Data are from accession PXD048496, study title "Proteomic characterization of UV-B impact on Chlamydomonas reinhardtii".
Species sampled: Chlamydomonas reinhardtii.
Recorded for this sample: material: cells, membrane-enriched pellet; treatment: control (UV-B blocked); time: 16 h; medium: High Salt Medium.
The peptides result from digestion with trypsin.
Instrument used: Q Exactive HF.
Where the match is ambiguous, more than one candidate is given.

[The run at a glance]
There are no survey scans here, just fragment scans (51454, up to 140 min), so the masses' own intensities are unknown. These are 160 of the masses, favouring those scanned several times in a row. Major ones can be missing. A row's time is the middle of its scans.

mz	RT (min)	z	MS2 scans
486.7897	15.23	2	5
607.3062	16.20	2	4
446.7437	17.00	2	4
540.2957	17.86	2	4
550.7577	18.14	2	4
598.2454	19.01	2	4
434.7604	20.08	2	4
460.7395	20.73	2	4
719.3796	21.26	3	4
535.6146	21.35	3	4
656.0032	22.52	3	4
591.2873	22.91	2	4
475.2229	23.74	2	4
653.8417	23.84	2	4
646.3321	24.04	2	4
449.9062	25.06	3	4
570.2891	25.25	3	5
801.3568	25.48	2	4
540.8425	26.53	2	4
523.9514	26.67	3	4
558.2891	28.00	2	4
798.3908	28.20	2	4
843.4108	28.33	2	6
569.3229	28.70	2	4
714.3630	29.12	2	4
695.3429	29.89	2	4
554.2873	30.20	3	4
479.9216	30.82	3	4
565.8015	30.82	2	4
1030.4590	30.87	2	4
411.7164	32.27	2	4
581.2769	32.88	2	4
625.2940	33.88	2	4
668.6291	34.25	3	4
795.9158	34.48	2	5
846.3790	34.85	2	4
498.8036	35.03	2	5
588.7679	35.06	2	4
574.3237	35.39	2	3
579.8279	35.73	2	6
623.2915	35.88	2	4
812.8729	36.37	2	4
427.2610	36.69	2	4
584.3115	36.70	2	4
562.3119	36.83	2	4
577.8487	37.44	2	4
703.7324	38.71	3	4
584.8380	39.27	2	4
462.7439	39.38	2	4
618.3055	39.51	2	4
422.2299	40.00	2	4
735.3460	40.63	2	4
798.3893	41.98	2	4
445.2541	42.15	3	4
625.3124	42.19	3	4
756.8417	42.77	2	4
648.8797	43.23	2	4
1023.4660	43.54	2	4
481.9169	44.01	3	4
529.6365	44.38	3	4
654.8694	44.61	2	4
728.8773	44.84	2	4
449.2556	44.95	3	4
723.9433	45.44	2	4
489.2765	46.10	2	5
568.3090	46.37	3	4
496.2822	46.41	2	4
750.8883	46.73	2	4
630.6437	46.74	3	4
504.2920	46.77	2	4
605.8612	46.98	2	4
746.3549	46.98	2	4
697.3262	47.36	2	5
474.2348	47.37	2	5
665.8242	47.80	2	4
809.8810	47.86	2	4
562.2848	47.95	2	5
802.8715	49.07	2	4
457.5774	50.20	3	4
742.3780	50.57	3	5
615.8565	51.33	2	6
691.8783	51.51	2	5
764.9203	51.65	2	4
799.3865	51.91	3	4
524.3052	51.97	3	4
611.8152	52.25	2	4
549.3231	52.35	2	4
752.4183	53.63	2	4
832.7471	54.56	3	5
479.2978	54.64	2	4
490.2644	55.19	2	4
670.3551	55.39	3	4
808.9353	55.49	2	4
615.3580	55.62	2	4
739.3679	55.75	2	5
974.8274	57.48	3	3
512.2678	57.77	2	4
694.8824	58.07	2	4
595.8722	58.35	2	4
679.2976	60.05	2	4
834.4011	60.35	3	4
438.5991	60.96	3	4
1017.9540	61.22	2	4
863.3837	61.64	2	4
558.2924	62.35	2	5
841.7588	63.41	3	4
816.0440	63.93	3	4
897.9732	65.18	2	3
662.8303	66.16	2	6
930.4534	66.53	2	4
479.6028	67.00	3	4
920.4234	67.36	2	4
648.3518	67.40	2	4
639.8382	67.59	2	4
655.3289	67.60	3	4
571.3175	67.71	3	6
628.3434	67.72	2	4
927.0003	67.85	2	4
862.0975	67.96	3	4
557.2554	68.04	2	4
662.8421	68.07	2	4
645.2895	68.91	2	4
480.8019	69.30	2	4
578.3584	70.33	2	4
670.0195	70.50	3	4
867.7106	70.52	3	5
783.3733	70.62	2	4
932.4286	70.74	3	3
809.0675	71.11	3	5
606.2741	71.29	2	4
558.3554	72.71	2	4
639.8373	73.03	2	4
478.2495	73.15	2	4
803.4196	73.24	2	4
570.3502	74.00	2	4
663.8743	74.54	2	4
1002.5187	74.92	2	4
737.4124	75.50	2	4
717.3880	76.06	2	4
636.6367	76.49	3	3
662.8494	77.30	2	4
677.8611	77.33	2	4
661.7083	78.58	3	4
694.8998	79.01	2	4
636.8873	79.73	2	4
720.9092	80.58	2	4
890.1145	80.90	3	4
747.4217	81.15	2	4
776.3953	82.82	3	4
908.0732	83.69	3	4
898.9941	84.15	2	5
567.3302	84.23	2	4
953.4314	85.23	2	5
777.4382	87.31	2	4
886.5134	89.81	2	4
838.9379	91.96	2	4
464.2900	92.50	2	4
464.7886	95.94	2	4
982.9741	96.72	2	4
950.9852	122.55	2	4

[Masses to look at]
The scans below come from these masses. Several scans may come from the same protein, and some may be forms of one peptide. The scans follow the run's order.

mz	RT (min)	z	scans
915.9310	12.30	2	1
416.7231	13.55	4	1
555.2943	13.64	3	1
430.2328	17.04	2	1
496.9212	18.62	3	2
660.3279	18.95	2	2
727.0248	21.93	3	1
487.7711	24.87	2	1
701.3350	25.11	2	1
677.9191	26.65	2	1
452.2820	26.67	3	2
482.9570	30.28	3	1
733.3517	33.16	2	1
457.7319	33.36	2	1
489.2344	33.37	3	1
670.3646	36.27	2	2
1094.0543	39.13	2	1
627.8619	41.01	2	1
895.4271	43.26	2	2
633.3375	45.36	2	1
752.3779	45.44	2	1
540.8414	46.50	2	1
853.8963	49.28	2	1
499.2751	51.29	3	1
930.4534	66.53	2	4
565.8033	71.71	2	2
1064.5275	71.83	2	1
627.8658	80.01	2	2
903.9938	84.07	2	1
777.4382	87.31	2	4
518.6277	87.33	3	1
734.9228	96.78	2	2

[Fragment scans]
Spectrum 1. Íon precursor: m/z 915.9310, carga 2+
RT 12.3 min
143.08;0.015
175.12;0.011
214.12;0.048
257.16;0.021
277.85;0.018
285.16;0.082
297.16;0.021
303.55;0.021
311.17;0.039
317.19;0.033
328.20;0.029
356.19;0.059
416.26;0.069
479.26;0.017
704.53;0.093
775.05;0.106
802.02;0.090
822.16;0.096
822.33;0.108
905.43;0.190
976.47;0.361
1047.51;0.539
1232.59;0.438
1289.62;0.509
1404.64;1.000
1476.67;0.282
Candidate: AAAAAADGGGAAAGTESDVAAR (prob. 99%)
Annotation:
b2: 143.08
y1: 175.12
b3: 214.12
a4: 257.16
b4: 285.16
y3: 317.19
a5: 328.20
b5: 356.19
y4: 416.26
y9: 905.43
y10: 976.47
y11: 1047.51
y14: 1232.59
y15: 1289.62
y16: 1404.64

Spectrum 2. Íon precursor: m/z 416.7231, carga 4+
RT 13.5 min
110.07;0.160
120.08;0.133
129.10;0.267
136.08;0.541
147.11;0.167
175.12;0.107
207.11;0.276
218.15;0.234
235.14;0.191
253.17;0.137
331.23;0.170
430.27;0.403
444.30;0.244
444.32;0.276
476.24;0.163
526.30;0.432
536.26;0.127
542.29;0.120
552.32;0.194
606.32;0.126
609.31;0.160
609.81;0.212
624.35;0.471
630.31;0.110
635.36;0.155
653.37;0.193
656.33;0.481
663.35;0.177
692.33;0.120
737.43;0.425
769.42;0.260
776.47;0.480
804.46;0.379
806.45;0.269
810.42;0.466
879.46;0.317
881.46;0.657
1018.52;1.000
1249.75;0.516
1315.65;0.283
Candidate: IAYVAQHAFHHLEK (prob. 99%)
Annotation:
imm(H): 110.07
imm(F): 120.08
y1-18: 129.10
imm(Y): 136.08
y1: 147.11
y4: 526.30
y10^2+: 609.31
y10^2+ isotope: 609.81
y5: 663.35
y6: 810.42
y7: 881.46
y8: 1018.52

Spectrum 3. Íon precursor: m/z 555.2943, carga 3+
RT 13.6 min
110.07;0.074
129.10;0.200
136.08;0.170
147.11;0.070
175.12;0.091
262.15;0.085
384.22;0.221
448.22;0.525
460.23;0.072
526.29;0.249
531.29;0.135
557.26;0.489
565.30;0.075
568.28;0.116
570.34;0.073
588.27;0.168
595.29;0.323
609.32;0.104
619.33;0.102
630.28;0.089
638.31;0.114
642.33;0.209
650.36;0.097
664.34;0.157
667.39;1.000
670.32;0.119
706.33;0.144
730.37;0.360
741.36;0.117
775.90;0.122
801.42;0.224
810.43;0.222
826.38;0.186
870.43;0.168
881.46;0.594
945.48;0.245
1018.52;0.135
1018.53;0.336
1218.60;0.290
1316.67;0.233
The same neutral mass as scan 2, in a different charge state and at about the same time. Recurring here: that scan's y1, y4, y6, y7, y8 and y10^2+.
Candidate: IAYVAQHAFHHLEK (prob. 99%)
Annotation:
imm(H): 110.07
y1-18: 129.10
imm(Y): 136.08
y1: 147.11
y4: 526.29
y10^2+: 609.32
y13^2+: 775.90
y6: 810.43
y7: 881.46
y8: 1018.52
y11: 1316.67

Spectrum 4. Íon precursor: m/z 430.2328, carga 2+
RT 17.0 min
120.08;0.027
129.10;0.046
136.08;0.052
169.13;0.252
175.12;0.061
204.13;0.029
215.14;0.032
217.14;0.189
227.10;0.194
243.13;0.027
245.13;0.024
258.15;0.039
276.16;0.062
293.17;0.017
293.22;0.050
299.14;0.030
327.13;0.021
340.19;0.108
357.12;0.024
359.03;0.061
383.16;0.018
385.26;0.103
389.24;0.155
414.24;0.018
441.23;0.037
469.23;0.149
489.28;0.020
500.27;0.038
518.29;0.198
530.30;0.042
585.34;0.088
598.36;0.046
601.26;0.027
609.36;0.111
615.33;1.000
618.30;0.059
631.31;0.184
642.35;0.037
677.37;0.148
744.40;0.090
Candidate: LMPEIEK (prob. 95%)
Annotation:
y1-18: 129.10
EI-28 internal: 215.14
a2: 217.14
PE internal: 227.10
EI internal: 243.13
b2: 245.13
y2-18: 258.15
y2: 276.16
PEI internal: 340.19
y3: 389.24
PEIE internal: 469.23
y4-18: 500.27
y4: 518.29
y5: 615.33

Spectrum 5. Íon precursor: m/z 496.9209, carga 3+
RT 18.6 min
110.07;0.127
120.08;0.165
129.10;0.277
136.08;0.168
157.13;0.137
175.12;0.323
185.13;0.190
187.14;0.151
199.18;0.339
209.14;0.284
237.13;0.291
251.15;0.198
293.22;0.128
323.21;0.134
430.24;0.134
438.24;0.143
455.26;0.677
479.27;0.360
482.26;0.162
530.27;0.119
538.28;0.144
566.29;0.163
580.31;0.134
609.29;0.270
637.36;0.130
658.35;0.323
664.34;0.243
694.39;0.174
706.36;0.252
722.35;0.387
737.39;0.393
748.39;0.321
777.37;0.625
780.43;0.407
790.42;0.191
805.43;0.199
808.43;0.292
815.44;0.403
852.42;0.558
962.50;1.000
Candidate: HVPGFVDKADEFK (prob. 90%)
Annotation:
imm(H): 110.07
imm(F): 120.08
y1-18: 129.10
a2: 209.14
b2: 237.13
b5: 538.28
y5: 609.29
b6: 637.36
y6: 737.39
y7: 852.42

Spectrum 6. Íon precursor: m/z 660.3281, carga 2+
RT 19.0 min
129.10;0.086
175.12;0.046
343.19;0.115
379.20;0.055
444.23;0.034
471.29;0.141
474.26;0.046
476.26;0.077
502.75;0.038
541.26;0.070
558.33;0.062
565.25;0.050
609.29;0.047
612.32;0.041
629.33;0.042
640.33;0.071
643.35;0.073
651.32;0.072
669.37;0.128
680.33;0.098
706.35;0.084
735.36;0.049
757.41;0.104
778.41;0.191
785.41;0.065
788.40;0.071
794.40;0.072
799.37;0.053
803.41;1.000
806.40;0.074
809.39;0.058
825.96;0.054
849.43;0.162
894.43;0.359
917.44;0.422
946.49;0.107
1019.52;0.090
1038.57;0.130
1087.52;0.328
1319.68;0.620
Candidate: (pyro)-QSVKDVATETMK (prob. 90%)
Annotation:
y1-18: 129.10
y3: 379.20
b5: 541.26
y5: 609.29
b6: 640.33
prec-18^2+: 651.32
y6: 680.33
b8-18: 794.40
y8: 894.43

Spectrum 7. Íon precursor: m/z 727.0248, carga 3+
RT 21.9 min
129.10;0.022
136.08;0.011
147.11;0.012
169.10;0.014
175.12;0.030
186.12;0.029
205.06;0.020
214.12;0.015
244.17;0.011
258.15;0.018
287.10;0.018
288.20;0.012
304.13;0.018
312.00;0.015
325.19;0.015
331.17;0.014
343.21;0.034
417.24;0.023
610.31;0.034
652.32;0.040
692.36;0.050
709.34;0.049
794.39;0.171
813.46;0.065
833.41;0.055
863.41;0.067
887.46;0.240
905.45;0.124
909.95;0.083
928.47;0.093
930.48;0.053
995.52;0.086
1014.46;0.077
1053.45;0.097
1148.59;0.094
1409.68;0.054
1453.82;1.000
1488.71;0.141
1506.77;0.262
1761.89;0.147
Candidate: NVM(ox)GPSAPFTNRPDYVAAQK (prob. 90%)
Annotation:
y1-18: 129.10
imm(Y): 136.08
y1: 147.11
a2: 186.12
b2: 214.12
y2-17: 258.15
VM(ox)G internal: 304.13
y4: 417.24
y7: 794.39
y17^2+: 909.95
y13: 1506.77
y16: 1761.89

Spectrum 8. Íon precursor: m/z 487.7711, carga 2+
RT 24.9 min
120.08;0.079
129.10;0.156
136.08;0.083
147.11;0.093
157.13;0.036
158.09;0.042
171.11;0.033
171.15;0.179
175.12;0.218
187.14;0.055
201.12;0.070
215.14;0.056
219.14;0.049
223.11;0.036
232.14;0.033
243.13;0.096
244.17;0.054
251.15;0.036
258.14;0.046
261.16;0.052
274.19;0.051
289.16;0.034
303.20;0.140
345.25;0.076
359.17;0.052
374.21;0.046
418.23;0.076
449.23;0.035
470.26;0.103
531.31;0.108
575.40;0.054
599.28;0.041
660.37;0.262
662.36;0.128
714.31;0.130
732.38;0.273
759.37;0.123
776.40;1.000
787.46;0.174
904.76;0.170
Candidate: VVNMLDGVK (prob. 99%)
Annotation:
y1-18: 129.10
y1: 147.11
a2: 171.15
y3: 303.20
NML internal: 359.17
y4: 418.23
y5: 531.31
y6: 662.36
y7-17: 759.37
y7: 776.40

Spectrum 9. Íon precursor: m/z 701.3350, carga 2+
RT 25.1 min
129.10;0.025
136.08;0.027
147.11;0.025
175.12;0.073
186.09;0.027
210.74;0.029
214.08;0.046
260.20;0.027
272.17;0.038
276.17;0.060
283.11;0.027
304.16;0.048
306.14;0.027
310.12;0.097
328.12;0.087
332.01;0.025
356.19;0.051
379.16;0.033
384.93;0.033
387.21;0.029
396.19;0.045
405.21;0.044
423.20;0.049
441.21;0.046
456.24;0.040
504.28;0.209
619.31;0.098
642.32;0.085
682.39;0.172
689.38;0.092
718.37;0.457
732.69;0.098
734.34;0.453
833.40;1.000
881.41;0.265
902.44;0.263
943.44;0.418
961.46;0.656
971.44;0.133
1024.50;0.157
Candidate: (fo)-NANLQDVDVETR (prob. 85%) / other (prob. 15%)
Annotation:
y1: 175.12
a2: 186.09
b2: 214.08
y2: 276.17
b3-18: 310.12
b3: 328.12
NLQ internal: 356.19
y3: 405.21
b4-18: 423.20
b4: 441.21
LQDV internal: 456.24
y4: 504.28
y5: 619.31
y6: 718.37
y7: 833.40
y8-18: 943.44
y8: 961.46

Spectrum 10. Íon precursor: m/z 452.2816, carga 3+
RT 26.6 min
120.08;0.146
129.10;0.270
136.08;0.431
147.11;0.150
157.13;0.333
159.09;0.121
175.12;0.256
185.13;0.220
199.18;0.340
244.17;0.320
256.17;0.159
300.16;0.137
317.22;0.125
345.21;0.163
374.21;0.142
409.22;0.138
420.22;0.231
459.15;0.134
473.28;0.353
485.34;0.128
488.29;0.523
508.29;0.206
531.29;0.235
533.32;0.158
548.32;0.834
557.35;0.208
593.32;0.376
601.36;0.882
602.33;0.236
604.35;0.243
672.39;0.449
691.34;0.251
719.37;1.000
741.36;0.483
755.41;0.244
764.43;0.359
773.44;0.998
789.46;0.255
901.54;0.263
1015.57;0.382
Candidate: LLINKTDLVTPK (prob. 99%)
Annotation:
y1-18: 129.10
y1: 147.11
a2: 199.18
y2: 244.17
y3: 345.21
y9^2+: 508.29
y6: 672.39
y7: 773.44
y8: 901.54
y9: 1015.57
Likely co-fragmented peptide: ALDAIC(cam)LK, charge 2, m/z 452.25; its peaks: b2 185.13, b3 300.16, y3 420.22, y5 604.35, y6 719.37

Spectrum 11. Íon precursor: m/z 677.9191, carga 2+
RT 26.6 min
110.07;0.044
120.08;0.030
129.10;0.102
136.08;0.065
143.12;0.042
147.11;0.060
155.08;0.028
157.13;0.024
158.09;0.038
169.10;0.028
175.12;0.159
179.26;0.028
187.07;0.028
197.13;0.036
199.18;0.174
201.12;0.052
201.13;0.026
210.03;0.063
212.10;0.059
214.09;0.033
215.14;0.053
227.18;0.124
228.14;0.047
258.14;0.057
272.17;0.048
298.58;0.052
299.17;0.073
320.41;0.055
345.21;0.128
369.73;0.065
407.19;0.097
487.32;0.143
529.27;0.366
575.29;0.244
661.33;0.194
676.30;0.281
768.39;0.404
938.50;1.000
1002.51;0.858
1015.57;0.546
Same neutral mass as scan 10, at another charge and at about the same time. Recurring here: scan 10's y1, y3 and y9.
Candidate: LLINKTDLVTPK (prob. 90%)
Annotation:
y1-18: 129.10
y1: 147.11
a2: 199.18
b2: 227.18
y3: 345.21
y9: 1015.57

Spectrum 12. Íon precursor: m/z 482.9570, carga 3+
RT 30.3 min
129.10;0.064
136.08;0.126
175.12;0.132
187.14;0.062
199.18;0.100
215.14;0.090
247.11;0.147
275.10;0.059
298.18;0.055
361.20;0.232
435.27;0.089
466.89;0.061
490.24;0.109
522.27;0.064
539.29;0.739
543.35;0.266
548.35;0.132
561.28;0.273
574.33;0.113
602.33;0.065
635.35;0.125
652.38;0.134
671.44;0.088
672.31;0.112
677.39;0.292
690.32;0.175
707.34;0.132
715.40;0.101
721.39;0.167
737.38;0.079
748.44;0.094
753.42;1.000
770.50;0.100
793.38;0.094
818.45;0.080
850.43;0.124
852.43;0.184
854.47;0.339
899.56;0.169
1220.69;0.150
Candidate: LLGTYEVKPVLSK (prob. 90%)
Annotation:
y1-18: 129.10
imm(Y): 136.08
a2: 199.18
y4-17^2+: 215.14
y5: 543.35
y11-17^2+: 602.33
y6: 671.44
y8: 899.56
y11: 1220.69

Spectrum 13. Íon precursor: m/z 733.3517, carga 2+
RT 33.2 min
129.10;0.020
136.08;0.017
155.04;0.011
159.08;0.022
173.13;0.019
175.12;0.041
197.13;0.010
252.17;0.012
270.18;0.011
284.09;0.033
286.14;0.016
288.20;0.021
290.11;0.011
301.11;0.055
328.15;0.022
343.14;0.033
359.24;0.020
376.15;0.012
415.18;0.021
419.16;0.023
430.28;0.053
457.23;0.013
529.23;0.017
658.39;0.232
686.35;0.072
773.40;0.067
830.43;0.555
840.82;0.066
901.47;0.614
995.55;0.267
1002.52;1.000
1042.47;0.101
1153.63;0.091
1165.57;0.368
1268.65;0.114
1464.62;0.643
Candidate: GNEYTAGDVEAALR (prob. 99%)
Annotation:
imm(Y): 136.08
b2-17: 155.04
y1: 175.12
b3-17: 284.09
y2: 288.20
b3: 301.11
y3: 359.24
DVEA internal: 415.18
y4: 430.28
y6: 658.39
y8: 830.43
y9: 901.47
y10: 1002.52

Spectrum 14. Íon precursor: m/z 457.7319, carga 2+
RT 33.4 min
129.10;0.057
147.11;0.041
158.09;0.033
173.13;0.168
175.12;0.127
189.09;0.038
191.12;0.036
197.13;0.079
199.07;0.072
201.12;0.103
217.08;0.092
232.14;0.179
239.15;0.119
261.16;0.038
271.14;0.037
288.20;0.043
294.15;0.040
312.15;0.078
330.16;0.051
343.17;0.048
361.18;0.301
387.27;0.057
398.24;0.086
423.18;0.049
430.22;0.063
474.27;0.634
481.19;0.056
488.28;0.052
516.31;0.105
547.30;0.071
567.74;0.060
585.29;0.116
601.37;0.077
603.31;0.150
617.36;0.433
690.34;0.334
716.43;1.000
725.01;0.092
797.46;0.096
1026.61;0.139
Candidate: (pyro)-QLSELEGR (prob. 99%)
Annotation:
y1-17: 158.09
y1: 175.12
a2: 197.13
y2: 232.14
b3-18: 294.15
b3: 312.15
LSE internal: 330.16
y3-18: 343.17
y3: 361.18
y4: 474.27
y5-18: 585.29
y5: 603.31
y6: 690.34

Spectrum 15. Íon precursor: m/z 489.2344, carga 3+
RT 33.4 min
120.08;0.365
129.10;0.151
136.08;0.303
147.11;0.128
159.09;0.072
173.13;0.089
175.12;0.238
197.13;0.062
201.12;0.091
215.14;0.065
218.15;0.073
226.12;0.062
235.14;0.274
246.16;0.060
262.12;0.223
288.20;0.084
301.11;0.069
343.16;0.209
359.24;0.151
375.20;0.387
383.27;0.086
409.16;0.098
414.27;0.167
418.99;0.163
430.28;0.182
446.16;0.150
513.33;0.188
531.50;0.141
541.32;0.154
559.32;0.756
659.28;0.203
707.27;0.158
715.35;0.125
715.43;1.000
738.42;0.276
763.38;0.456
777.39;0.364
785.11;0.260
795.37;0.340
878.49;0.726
The same neutral mass as scan 13, at another charge and at about the same time. Shared peaks include that scan's b3, y1, y2, y3 and y4.
Candidate: GNEYTAGDVEAALR (prob. 90%)
Annotation:
imm(Y): 136.08
y1: 175.12
y2: 288.20
b3: 301.11
AGDV internal: 343.16
y3: 359.24
y4: 430.28
b4-18: 446.16
y5: 559.32

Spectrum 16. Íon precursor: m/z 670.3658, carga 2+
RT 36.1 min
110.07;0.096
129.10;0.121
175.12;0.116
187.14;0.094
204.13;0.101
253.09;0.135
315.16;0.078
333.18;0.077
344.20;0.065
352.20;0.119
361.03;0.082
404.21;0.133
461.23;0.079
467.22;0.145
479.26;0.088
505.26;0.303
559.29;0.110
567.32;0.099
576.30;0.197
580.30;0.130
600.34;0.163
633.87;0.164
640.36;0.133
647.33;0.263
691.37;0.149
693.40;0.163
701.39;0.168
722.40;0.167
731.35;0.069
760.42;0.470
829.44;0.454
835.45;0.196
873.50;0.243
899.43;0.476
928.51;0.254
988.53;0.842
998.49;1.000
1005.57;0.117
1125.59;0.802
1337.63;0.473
Candidate: TLHDLLAATAEGK (prob. 99%)
Annotation:
imm(H): 110.07
y1-18: 129.10
a2: 187.14
y2: 204.13
HD internal: 253.09
y3-18: 315.16
y3: 333.18
b3: 352.20
y4: 404.21
b4: 467.22
LHDL internal: 479.26
y5: 505.26
y6: 576.30
b5: 580.30
y7: 647.33
b6: 693.40
y8: 760.42
b8: 835.45
y9: 873.50
y10: 988.53
y11: 1125.59

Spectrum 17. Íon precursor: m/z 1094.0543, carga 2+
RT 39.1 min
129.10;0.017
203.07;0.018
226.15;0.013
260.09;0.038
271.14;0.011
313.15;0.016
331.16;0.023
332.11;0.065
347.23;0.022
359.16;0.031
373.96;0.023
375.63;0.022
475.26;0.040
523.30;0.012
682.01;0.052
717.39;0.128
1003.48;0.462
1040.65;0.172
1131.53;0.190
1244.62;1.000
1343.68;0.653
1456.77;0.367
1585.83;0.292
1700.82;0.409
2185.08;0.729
Candidate: SDGVKDELVLQGNDLENVSR (prob. 90%)
Annotation:
b2: 203.07
b3: 260.09
a4: 331.16
b4: 359.16
y4: 475.26
y6: 717.39
y9: 1003.48
y10: 1131.53
y11: 1244.62
y12: 1343.68
y13: 1456.77
y14: 1585.83
y15: 1700.82

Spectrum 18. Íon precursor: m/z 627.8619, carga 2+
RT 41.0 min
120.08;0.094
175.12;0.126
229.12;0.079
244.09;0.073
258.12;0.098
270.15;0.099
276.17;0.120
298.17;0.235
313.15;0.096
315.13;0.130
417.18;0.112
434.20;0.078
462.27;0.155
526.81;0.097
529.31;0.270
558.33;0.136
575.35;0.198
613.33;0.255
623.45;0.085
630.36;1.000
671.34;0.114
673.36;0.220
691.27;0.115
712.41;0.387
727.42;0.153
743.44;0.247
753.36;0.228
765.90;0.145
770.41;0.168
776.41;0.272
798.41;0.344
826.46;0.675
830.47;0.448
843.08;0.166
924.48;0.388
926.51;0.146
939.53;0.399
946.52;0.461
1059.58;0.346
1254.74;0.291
Candidate: TTLLNHILSSR (prob. 99%)
Annotation:
y1: 175.12
y4: 462.27
y9^2+: 526.81
y5: 575.35
y6: 712.41
y7: 826.46
y8: 939.53

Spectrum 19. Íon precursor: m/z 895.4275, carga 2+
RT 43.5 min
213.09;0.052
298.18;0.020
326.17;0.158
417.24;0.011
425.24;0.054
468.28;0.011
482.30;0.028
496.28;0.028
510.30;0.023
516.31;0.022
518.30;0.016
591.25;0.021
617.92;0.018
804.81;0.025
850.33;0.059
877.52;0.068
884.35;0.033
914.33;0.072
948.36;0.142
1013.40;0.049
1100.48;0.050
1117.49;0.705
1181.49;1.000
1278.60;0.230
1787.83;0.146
Candidate: ALPDIVPAVSGC(cam)M(ox)NDSK (prob. 90%)
Annotation:
LPD internal: 326.17
PDIV internal: 425.24
a5: 482.30
b5: 510.30
y11^2+: 591.25
y8-64: 850.33
y8: 914.33
y9: 1013.40
y11-64: 1117.49
y11: 1181.49

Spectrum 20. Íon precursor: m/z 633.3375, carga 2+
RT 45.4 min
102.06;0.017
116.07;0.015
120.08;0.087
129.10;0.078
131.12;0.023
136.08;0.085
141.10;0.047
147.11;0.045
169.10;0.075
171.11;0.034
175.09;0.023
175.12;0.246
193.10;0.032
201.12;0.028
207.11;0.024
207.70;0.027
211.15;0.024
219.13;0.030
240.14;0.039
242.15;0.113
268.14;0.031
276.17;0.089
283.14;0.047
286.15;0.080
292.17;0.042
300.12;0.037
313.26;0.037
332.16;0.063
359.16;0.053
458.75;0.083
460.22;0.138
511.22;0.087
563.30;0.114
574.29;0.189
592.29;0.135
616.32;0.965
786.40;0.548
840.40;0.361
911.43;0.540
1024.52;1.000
Candidate: LQLATFAVSC(cam)R (prob. 95%)
Annotation:
imm(F): 120.08
AV internal: 171.11
y1: 175.12
b2: 242.15
y5: 592.29
y7: 840.40
y8: 911.43
y9: 1024.52

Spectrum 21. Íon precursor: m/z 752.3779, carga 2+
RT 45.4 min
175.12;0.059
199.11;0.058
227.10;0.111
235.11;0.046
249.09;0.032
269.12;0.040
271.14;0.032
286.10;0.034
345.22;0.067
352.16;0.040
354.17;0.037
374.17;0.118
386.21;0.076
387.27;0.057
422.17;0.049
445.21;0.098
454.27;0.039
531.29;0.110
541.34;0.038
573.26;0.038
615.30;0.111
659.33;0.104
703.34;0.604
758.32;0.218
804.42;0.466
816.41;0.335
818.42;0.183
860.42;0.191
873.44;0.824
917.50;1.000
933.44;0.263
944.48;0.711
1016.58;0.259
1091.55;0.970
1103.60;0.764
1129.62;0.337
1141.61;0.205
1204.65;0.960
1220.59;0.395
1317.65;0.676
Candidate: SVPEFAGLGDADVAR (prob. 99%)
Annotation:
y1: 175.12
PE-28 internal: 199.11
PE internal: 227.10
y3: 345.22
PEF internal: 374.17
PEFA internal: 445.21
y5: 531.29
y13^2+: 659.33
y7: 703.34
y8: 816.41
y9: 873.44
y10: 944.48
y11: 1091.55
y12: 1220.59
y13: 1317.65

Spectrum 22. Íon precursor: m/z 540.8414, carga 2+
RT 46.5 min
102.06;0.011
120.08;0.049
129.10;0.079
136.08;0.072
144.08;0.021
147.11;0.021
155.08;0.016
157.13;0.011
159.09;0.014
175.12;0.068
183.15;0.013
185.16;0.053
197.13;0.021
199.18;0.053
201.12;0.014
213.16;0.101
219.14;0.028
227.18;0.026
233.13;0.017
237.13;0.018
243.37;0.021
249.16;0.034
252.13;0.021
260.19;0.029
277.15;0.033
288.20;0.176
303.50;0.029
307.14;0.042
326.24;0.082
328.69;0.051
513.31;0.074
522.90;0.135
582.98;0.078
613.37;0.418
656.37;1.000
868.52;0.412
Candidate: VLLVPAAELR (prob. 98%)
Annotation:
imm(E): 102.06
y1: 175.12
a2: 185.16
VP internal: 197.13
LL-28 internal: 199.18
b2: 213.16
LL internal: 227.18
y2: 288.20
b3: 326.24
y6^2+: 328.69
y6: 656.37
y8: 868.52

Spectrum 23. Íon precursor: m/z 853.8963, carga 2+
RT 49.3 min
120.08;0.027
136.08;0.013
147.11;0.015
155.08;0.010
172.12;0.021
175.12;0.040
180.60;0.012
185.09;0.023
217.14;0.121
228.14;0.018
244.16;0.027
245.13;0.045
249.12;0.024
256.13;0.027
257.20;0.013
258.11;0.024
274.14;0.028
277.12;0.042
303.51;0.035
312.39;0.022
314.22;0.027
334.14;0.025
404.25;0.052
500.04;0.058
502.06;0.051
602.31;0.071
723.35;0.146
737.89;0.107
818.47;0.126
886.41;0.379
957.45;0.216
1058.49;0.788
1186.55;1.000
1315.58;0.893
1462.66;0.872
Candidate: MIFEGATAYC(cam)TLSSR (prob. 99%)
Annotation:
imm(F): 120.08
imm(Y): 136.08
y1: 175.12
a2: 217.14
b2: 245.13
FE-28 internal: 249.12
FE internal: 277.12
FEG internal: 334.14
y6: 723.35
y7: 886.41
y8: 957.45
y9: 1058.49
y11: 1186.55
y12: 1315.58
y13: 1462.66

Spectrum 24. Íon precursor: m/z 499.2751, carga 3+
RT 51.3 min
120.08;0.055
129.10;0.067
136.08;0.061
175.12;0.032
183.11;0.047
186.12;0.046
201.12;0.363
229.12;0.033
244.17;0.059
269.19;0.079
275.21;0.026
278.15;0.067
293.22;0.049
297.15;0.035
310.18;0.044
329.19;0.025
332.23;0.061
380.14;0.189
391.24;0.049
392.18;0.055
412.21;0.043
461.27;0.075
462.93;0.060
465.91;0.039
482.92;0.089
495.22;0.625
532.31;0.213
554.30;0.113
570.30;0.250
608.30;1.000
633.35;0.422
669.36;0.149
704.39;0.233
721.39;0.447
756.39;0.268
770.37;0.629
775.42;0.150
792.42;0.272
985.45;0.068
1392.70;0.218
Candidate: (fo)-TLHDLLAATAEGKK (prob. 85%) / other (prob. 15%)
Annotation:
y1-18: 129.10
GK internal: 186.12
DL-28 internal: 201.12
DL internal: 229.12
y2: 275.21
y3: 332.23
y4: 461.27
b4: 495.22
y5: 532.31
b5: 608.30
y6: 633.35
y7: 704.39
b6: 721.39
y8: 775.42
b7: 792.42

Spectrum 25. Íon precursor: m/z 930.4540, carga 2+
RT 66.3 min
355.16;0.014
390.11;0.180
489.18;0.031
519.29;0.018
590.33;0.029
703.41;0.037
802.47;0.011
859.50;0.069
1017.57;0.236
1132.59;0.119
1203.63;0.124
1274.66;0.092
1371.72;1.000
Candidate: C(pyrocam)VM(ox)VPAADGTGVLAGSSIR (prob. 75%) / other (prob. 25%)
Annotation:
PAAD internal: 355.16
b3: 390.11
b4: 489.18
y5: 519.29
y6: 590.33
y7: 703.41
y8: 802.47
y9: 859.50
y11: 1017.57
y12: 1132.59
y13: 1203.63
y14: 1274.66
y15: 1371.72

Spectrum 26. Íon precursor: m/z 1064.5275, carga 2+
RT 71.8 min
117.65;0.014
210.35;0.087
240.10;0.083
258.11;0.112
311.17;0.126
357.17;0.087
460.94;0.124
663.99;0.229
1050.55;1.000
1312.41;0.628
Candidate: EQVTSM(ox)LSSVGFTEELLNK (prob. 60%) / other (prob. 40%)
Annotation:
b2-18: 240.10
b2: 258.11
b3: 357.17
y9: 1050.55

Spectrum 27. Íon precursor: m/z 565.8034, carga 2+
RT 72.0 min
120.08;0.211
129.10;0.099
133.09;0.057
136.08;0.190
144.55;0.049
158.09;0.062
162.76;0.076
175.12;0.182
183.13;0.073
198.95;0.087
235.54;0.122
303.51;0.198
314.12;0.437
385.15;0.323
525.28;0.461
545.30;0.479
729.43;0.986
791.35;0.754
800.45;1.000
Candidate: C(cam)AVAALEQLR (prob. 90%)
Annotation:
y1-17: 158.09
y1: 175.12
y4: 545.30
y6: 729.43
y7: 800.45

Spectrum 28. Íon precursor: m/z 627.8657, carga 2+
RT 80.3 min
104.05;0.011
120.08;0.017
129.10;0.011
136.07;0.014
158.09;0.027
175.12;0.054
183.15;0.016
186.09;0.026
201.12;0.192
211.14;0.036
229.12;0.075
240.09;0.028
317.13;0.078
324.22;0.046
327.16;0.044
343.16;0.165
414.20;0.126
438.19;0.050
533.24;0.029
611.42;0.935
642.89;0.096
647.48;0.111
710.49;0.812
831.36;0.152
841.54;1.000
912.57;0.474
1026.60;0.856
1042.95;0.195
Candidate: DINAMVPLIIR (prob. 99%)
Annotation:
imm(M): 104.05
y1-17: 158.09
y1: 175.12
PL-28 internal: 183.15
NA internal: 186.09
a2: 201.12
PL internal: 211.14
b2: 229.12
NAM internal: 317.13
b3: 343.16
b4: 414.20
y5: 611.42
y6: 710.49
y7: 841.54
y8: 912.57
y9: 1026.60

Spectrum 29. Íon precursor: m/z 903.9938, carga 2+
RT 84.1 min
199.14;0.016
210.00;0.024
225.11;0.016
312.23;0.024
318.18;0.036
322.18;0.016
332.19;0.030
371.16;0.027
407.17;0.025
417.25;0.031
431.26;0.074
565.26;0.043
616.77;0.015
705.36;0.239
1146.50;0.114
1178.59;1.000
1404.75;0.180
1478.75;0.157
Candidate: VVLFAVPGAFTPTC(cam)SLK (prob. 90%)
Annotation:
b2: 199.14
b3: 312.23
FAV internal: 318.18
LFA internal: 332.19
VLFA internal: 431.26
y6: 705.36
y11: 1178.59
y14-17: 1478.75

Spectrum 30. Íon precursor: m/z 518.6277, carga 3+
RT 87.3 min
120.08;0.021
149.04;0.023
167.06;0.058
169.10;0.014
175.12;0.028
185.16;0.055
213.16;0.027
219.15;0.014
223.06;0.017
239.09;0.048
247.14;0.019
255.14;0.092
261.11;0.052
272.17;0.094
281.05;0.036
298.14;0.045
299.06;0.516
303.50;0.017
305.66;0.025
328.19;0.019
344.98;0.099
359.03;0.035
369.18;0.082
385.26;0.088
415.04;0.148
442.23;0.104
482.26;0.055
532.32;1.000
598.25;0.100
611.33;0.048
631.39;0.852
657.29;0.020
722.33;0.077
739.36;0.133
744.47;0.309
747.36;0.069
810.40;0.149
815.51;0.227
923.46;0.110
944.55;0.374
Candidate: LVDNPAEALVFLPR (prob. 99%)
Annotation:
imm(F): 120.08
PA internal: 169.10
y1: 175.12
a2: 185.16
b2: 213.16
VF internal: 247.14
y2-17: 255.14
y2: 272.17
PAE internal: 298.14
b3: 328.19
PAEA internal: 369.18
y3: 385.26
b4: 442.23
PAEAL internal: 482.26
y4: 532.32
y5: 631.39
b7-17: 722.33
b7: 739.36
y6: 744.47
b8: 810.40
y7: 815.51
y8: 944.55

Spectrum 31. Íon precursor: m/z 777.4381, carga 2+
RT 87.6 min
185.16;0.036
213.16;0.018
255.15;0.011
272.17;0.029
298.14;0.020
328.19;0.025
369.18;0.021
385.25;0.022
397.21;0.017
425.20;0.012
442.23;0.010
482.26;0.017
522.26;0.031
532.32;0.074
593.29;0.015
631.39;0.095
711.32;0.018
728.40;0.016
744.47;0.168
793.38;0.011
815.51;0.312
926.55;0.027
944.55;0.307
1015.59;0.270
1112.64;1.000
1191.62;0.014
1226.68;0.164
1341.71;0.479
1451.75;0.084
Same neutral mass as scan 30, in a different charge state and at about the same time. The peaks in common include scan 30's b4, y2, y3, y4, y5, y6, y7 and y8.
Candidate: LVDNPAEALVFLPR (prob. 99%)
Annotation:
a2: 185.16
b2: 213.16
y2-17: 255.15
y2: 272.17
PAE internal: 298.14
b3: 328.19
PAEA internal: 369.18
y3: 385.25
b4-17: 425.20
b4: 442.23
PAEAL internal: 482.26
b5-17: 522.26
y4: 532.32
b6-17: 593.29
y5: 631.39
y6: 744.47
y7: 815.51
y8: 944.55
y9: 1015.59
y10: 1112.64
y11: 1226.68
y12: 1341.71

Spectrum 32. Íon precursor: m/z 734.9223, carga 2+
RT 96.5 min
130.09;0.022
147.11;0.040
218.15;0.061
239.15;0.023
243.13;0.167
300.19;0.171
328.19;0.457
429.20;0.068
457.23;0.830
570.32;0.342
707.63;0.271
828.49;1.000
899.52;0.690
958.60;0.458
Candidate: (fo)-SVLELAGVQNVLAK (prob. 40%) / other (prob. 60%)
Annotation:
y1-17: 130.09
y1: 147.11
y2: 218.15
LE internal: 243.13
a3: 300.19
b3: 328.19
b4: 457.23
b5: 570.32
y8: 828.49
y9: 899.52

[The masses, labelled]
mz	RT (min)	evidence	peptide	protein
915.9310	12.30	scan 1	AAAAAADGGGAAAGTESDVAAR	Uncharacterized protein (A0A2K3D9G6)
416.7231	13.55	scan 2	IAYVAQHAFHHLEK	Elongation factor 3 (A8ISZ1)
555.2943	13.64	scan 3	IAYVAQHAFHHLEK	Elongation factor 3 (A8ISZ1)
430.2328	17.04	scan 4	LMPEIEK	Elongation factor 3 (A8ISZ1)
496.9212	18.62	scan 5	HVPGFVDKADEFK	Glutaredoxin-dependent peroxiredoxin (A8HPG8)
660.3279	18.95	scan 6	(pyro)-QSVKDVATETMK	Elongation factor 3 (A8ISZ1)
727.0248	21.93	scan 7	NVM(ox)GPSAPFTNRPDYVAAQK	Uncharacterized protein (A0A2K3DGU2)
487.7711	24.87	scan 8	VVNMLDGVK	Large ribosomal subunit protein uL6 alpha-beta domain-containing protein (A8JDP4)
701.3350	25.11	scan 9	(fo)-NANLQDVDVETR	Uncharacterized protein (A8J8M5)
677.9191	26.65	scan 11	LLINKTDLVTPK	CobW C-terminal domain-containing protein (A0A2K3CSE2)
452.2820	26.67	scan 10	LLINKTDLVTPK	CobW C-terminal domain-containing protein (A0A2K3CSE2)
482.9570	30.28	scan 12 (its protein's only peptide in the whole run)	LLGTYEVKPVLSK	Uncharacterized protein (A0A2K3DSZ0) (rests on one peptide)
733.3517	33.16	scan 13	GNEYTAGDVEAALR	Uncharacterized protein (A8J8M5)
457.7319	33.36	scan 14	(pyro)-QLSELEGR	CobW C-terminal domain-containing protein (A0A2K3CSE2)
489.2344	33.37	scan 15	GNEYTAGDVEAALR	Uncharacterized protein (A8J8M5)
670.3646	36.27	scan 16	TLHDLLAATAEGK	Elongation factor 3 (A8ISZ1)
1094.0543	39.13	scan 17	SDGVKDELVLQGNDLENVSR	Large ribosomal subunit protein uL6 alpha-beta domain-containing protein (A8JDP4)
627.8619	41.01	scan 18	TTLLNHILSSR	CobW C-terminal domain-containing protein (A0A2K3CSE2)
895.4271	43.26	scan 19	ALPDIVPAVSGC(cam)M(ox)NDSK	Elongation factor 3 (A8ISZ1)
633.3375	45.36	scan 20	LQLATFAVSC(cam)R	Uncharacterized protein (A0A2K3D9G6)
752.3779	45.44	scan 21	SVPEFAGLGDADVAR	Uncharacterized protein (A8J8M5)
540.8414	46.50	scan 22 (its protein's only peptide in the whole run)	VLLVPAAELR	Uncharacterized protein (A0A2K3CS08) (rests on one peptide)
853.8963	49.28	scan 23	MIFEGATAYC(cam)TLSSR	Elongation factor 3 (A8ISZ1)
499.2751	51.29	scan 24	(fo)-TLHDLLAATAEGKK	Elongation factor 3 (A8ISZ1)
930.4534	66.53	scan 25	C(pyrocam)VM(ox)VPAADGTGVLAGSSIR (uncertain)	Uncharacterized protein (A8J8M5), if the peptide is right
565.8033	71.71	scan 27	C(cam)AVAALEQLR	Uncharacterized protein (A8J8M5)
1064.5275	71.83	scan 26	EQVTSM(ox)LSSVGFTEELLNK (uncertain)	Elongation factor 3 (A8ISZ1), if the peptide is right
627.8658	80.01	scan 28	DINAMVPLIIR	Elongation factor 3 (A8ISZ1)
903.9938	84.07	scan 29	VVLFAVPGAFTPTC(cam)SLK	Glutaredoxin-dependent peroxiredoxin (A8HPG8)
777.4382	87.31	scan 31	LVDNPAEALVFLPR	Elongation factor 3 (A8ISZ1)
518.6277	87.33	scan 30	LVDNPAEALVFLPR	Elongation factor 3 (A8ISZ1)
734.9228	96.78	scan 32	(fo)-SVLELAGVQNVLAK (only a guess)	Uncharacterized protein (A8J8M5), if the peptide is right

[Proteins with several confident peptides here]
- Scans 1 and 20: 2 peptides of Uncharacterized protein (CHLRE_10g425700v5, A0A2K3D9G6). These scans cover residues 380-390 and 427-448 of its 873 residues.
- Scans 2, 3, 4, 6, 16, 19, 23, 24, 28, 30 and 31: 9 peptides of Elongation factor 3 (CHLRE_04g222700v5, A8ISZ1). These scans cover residues 179-207, 217-227, 288-308, 352-365, 703-717 and 754-767 of its 1053 residues. Scan 26 may belong here too.
- Scans 5 and 29: 2 peptides of Glutaredoxin-dependent peroxiredoxin (CHLRE_01g014350v5, A8HPG8). These scans cover residues 69-98 of its 194 residues.
- Scans 8 and 17: 2 peptides of Large ribosomal subunit protein uL6 alpha-beta domain-containing protein (CHLRE_12g494050v5, A8JDP4). These scans cover residues 126-134 and 138-157 of its 191 residues.
- Scans 9, 13, 15, 21 and 27: 4 peptides of Uncharacterized protein (CHLRE_16g659950v5, A8J8M5). These scans cover residues 75-88, 250-261, 289-303 and 642-651 of its 673 residues. Scans 25 and 32 may belong here too.
- Scans 10, 11, 14 and 18: 3 peptides of CobW C-terminal domain-containing protein (CHLRE_16g692901v5, A0A2K3CSE2). These scans cover residues 97-107 and 246-265 of its 518 residues.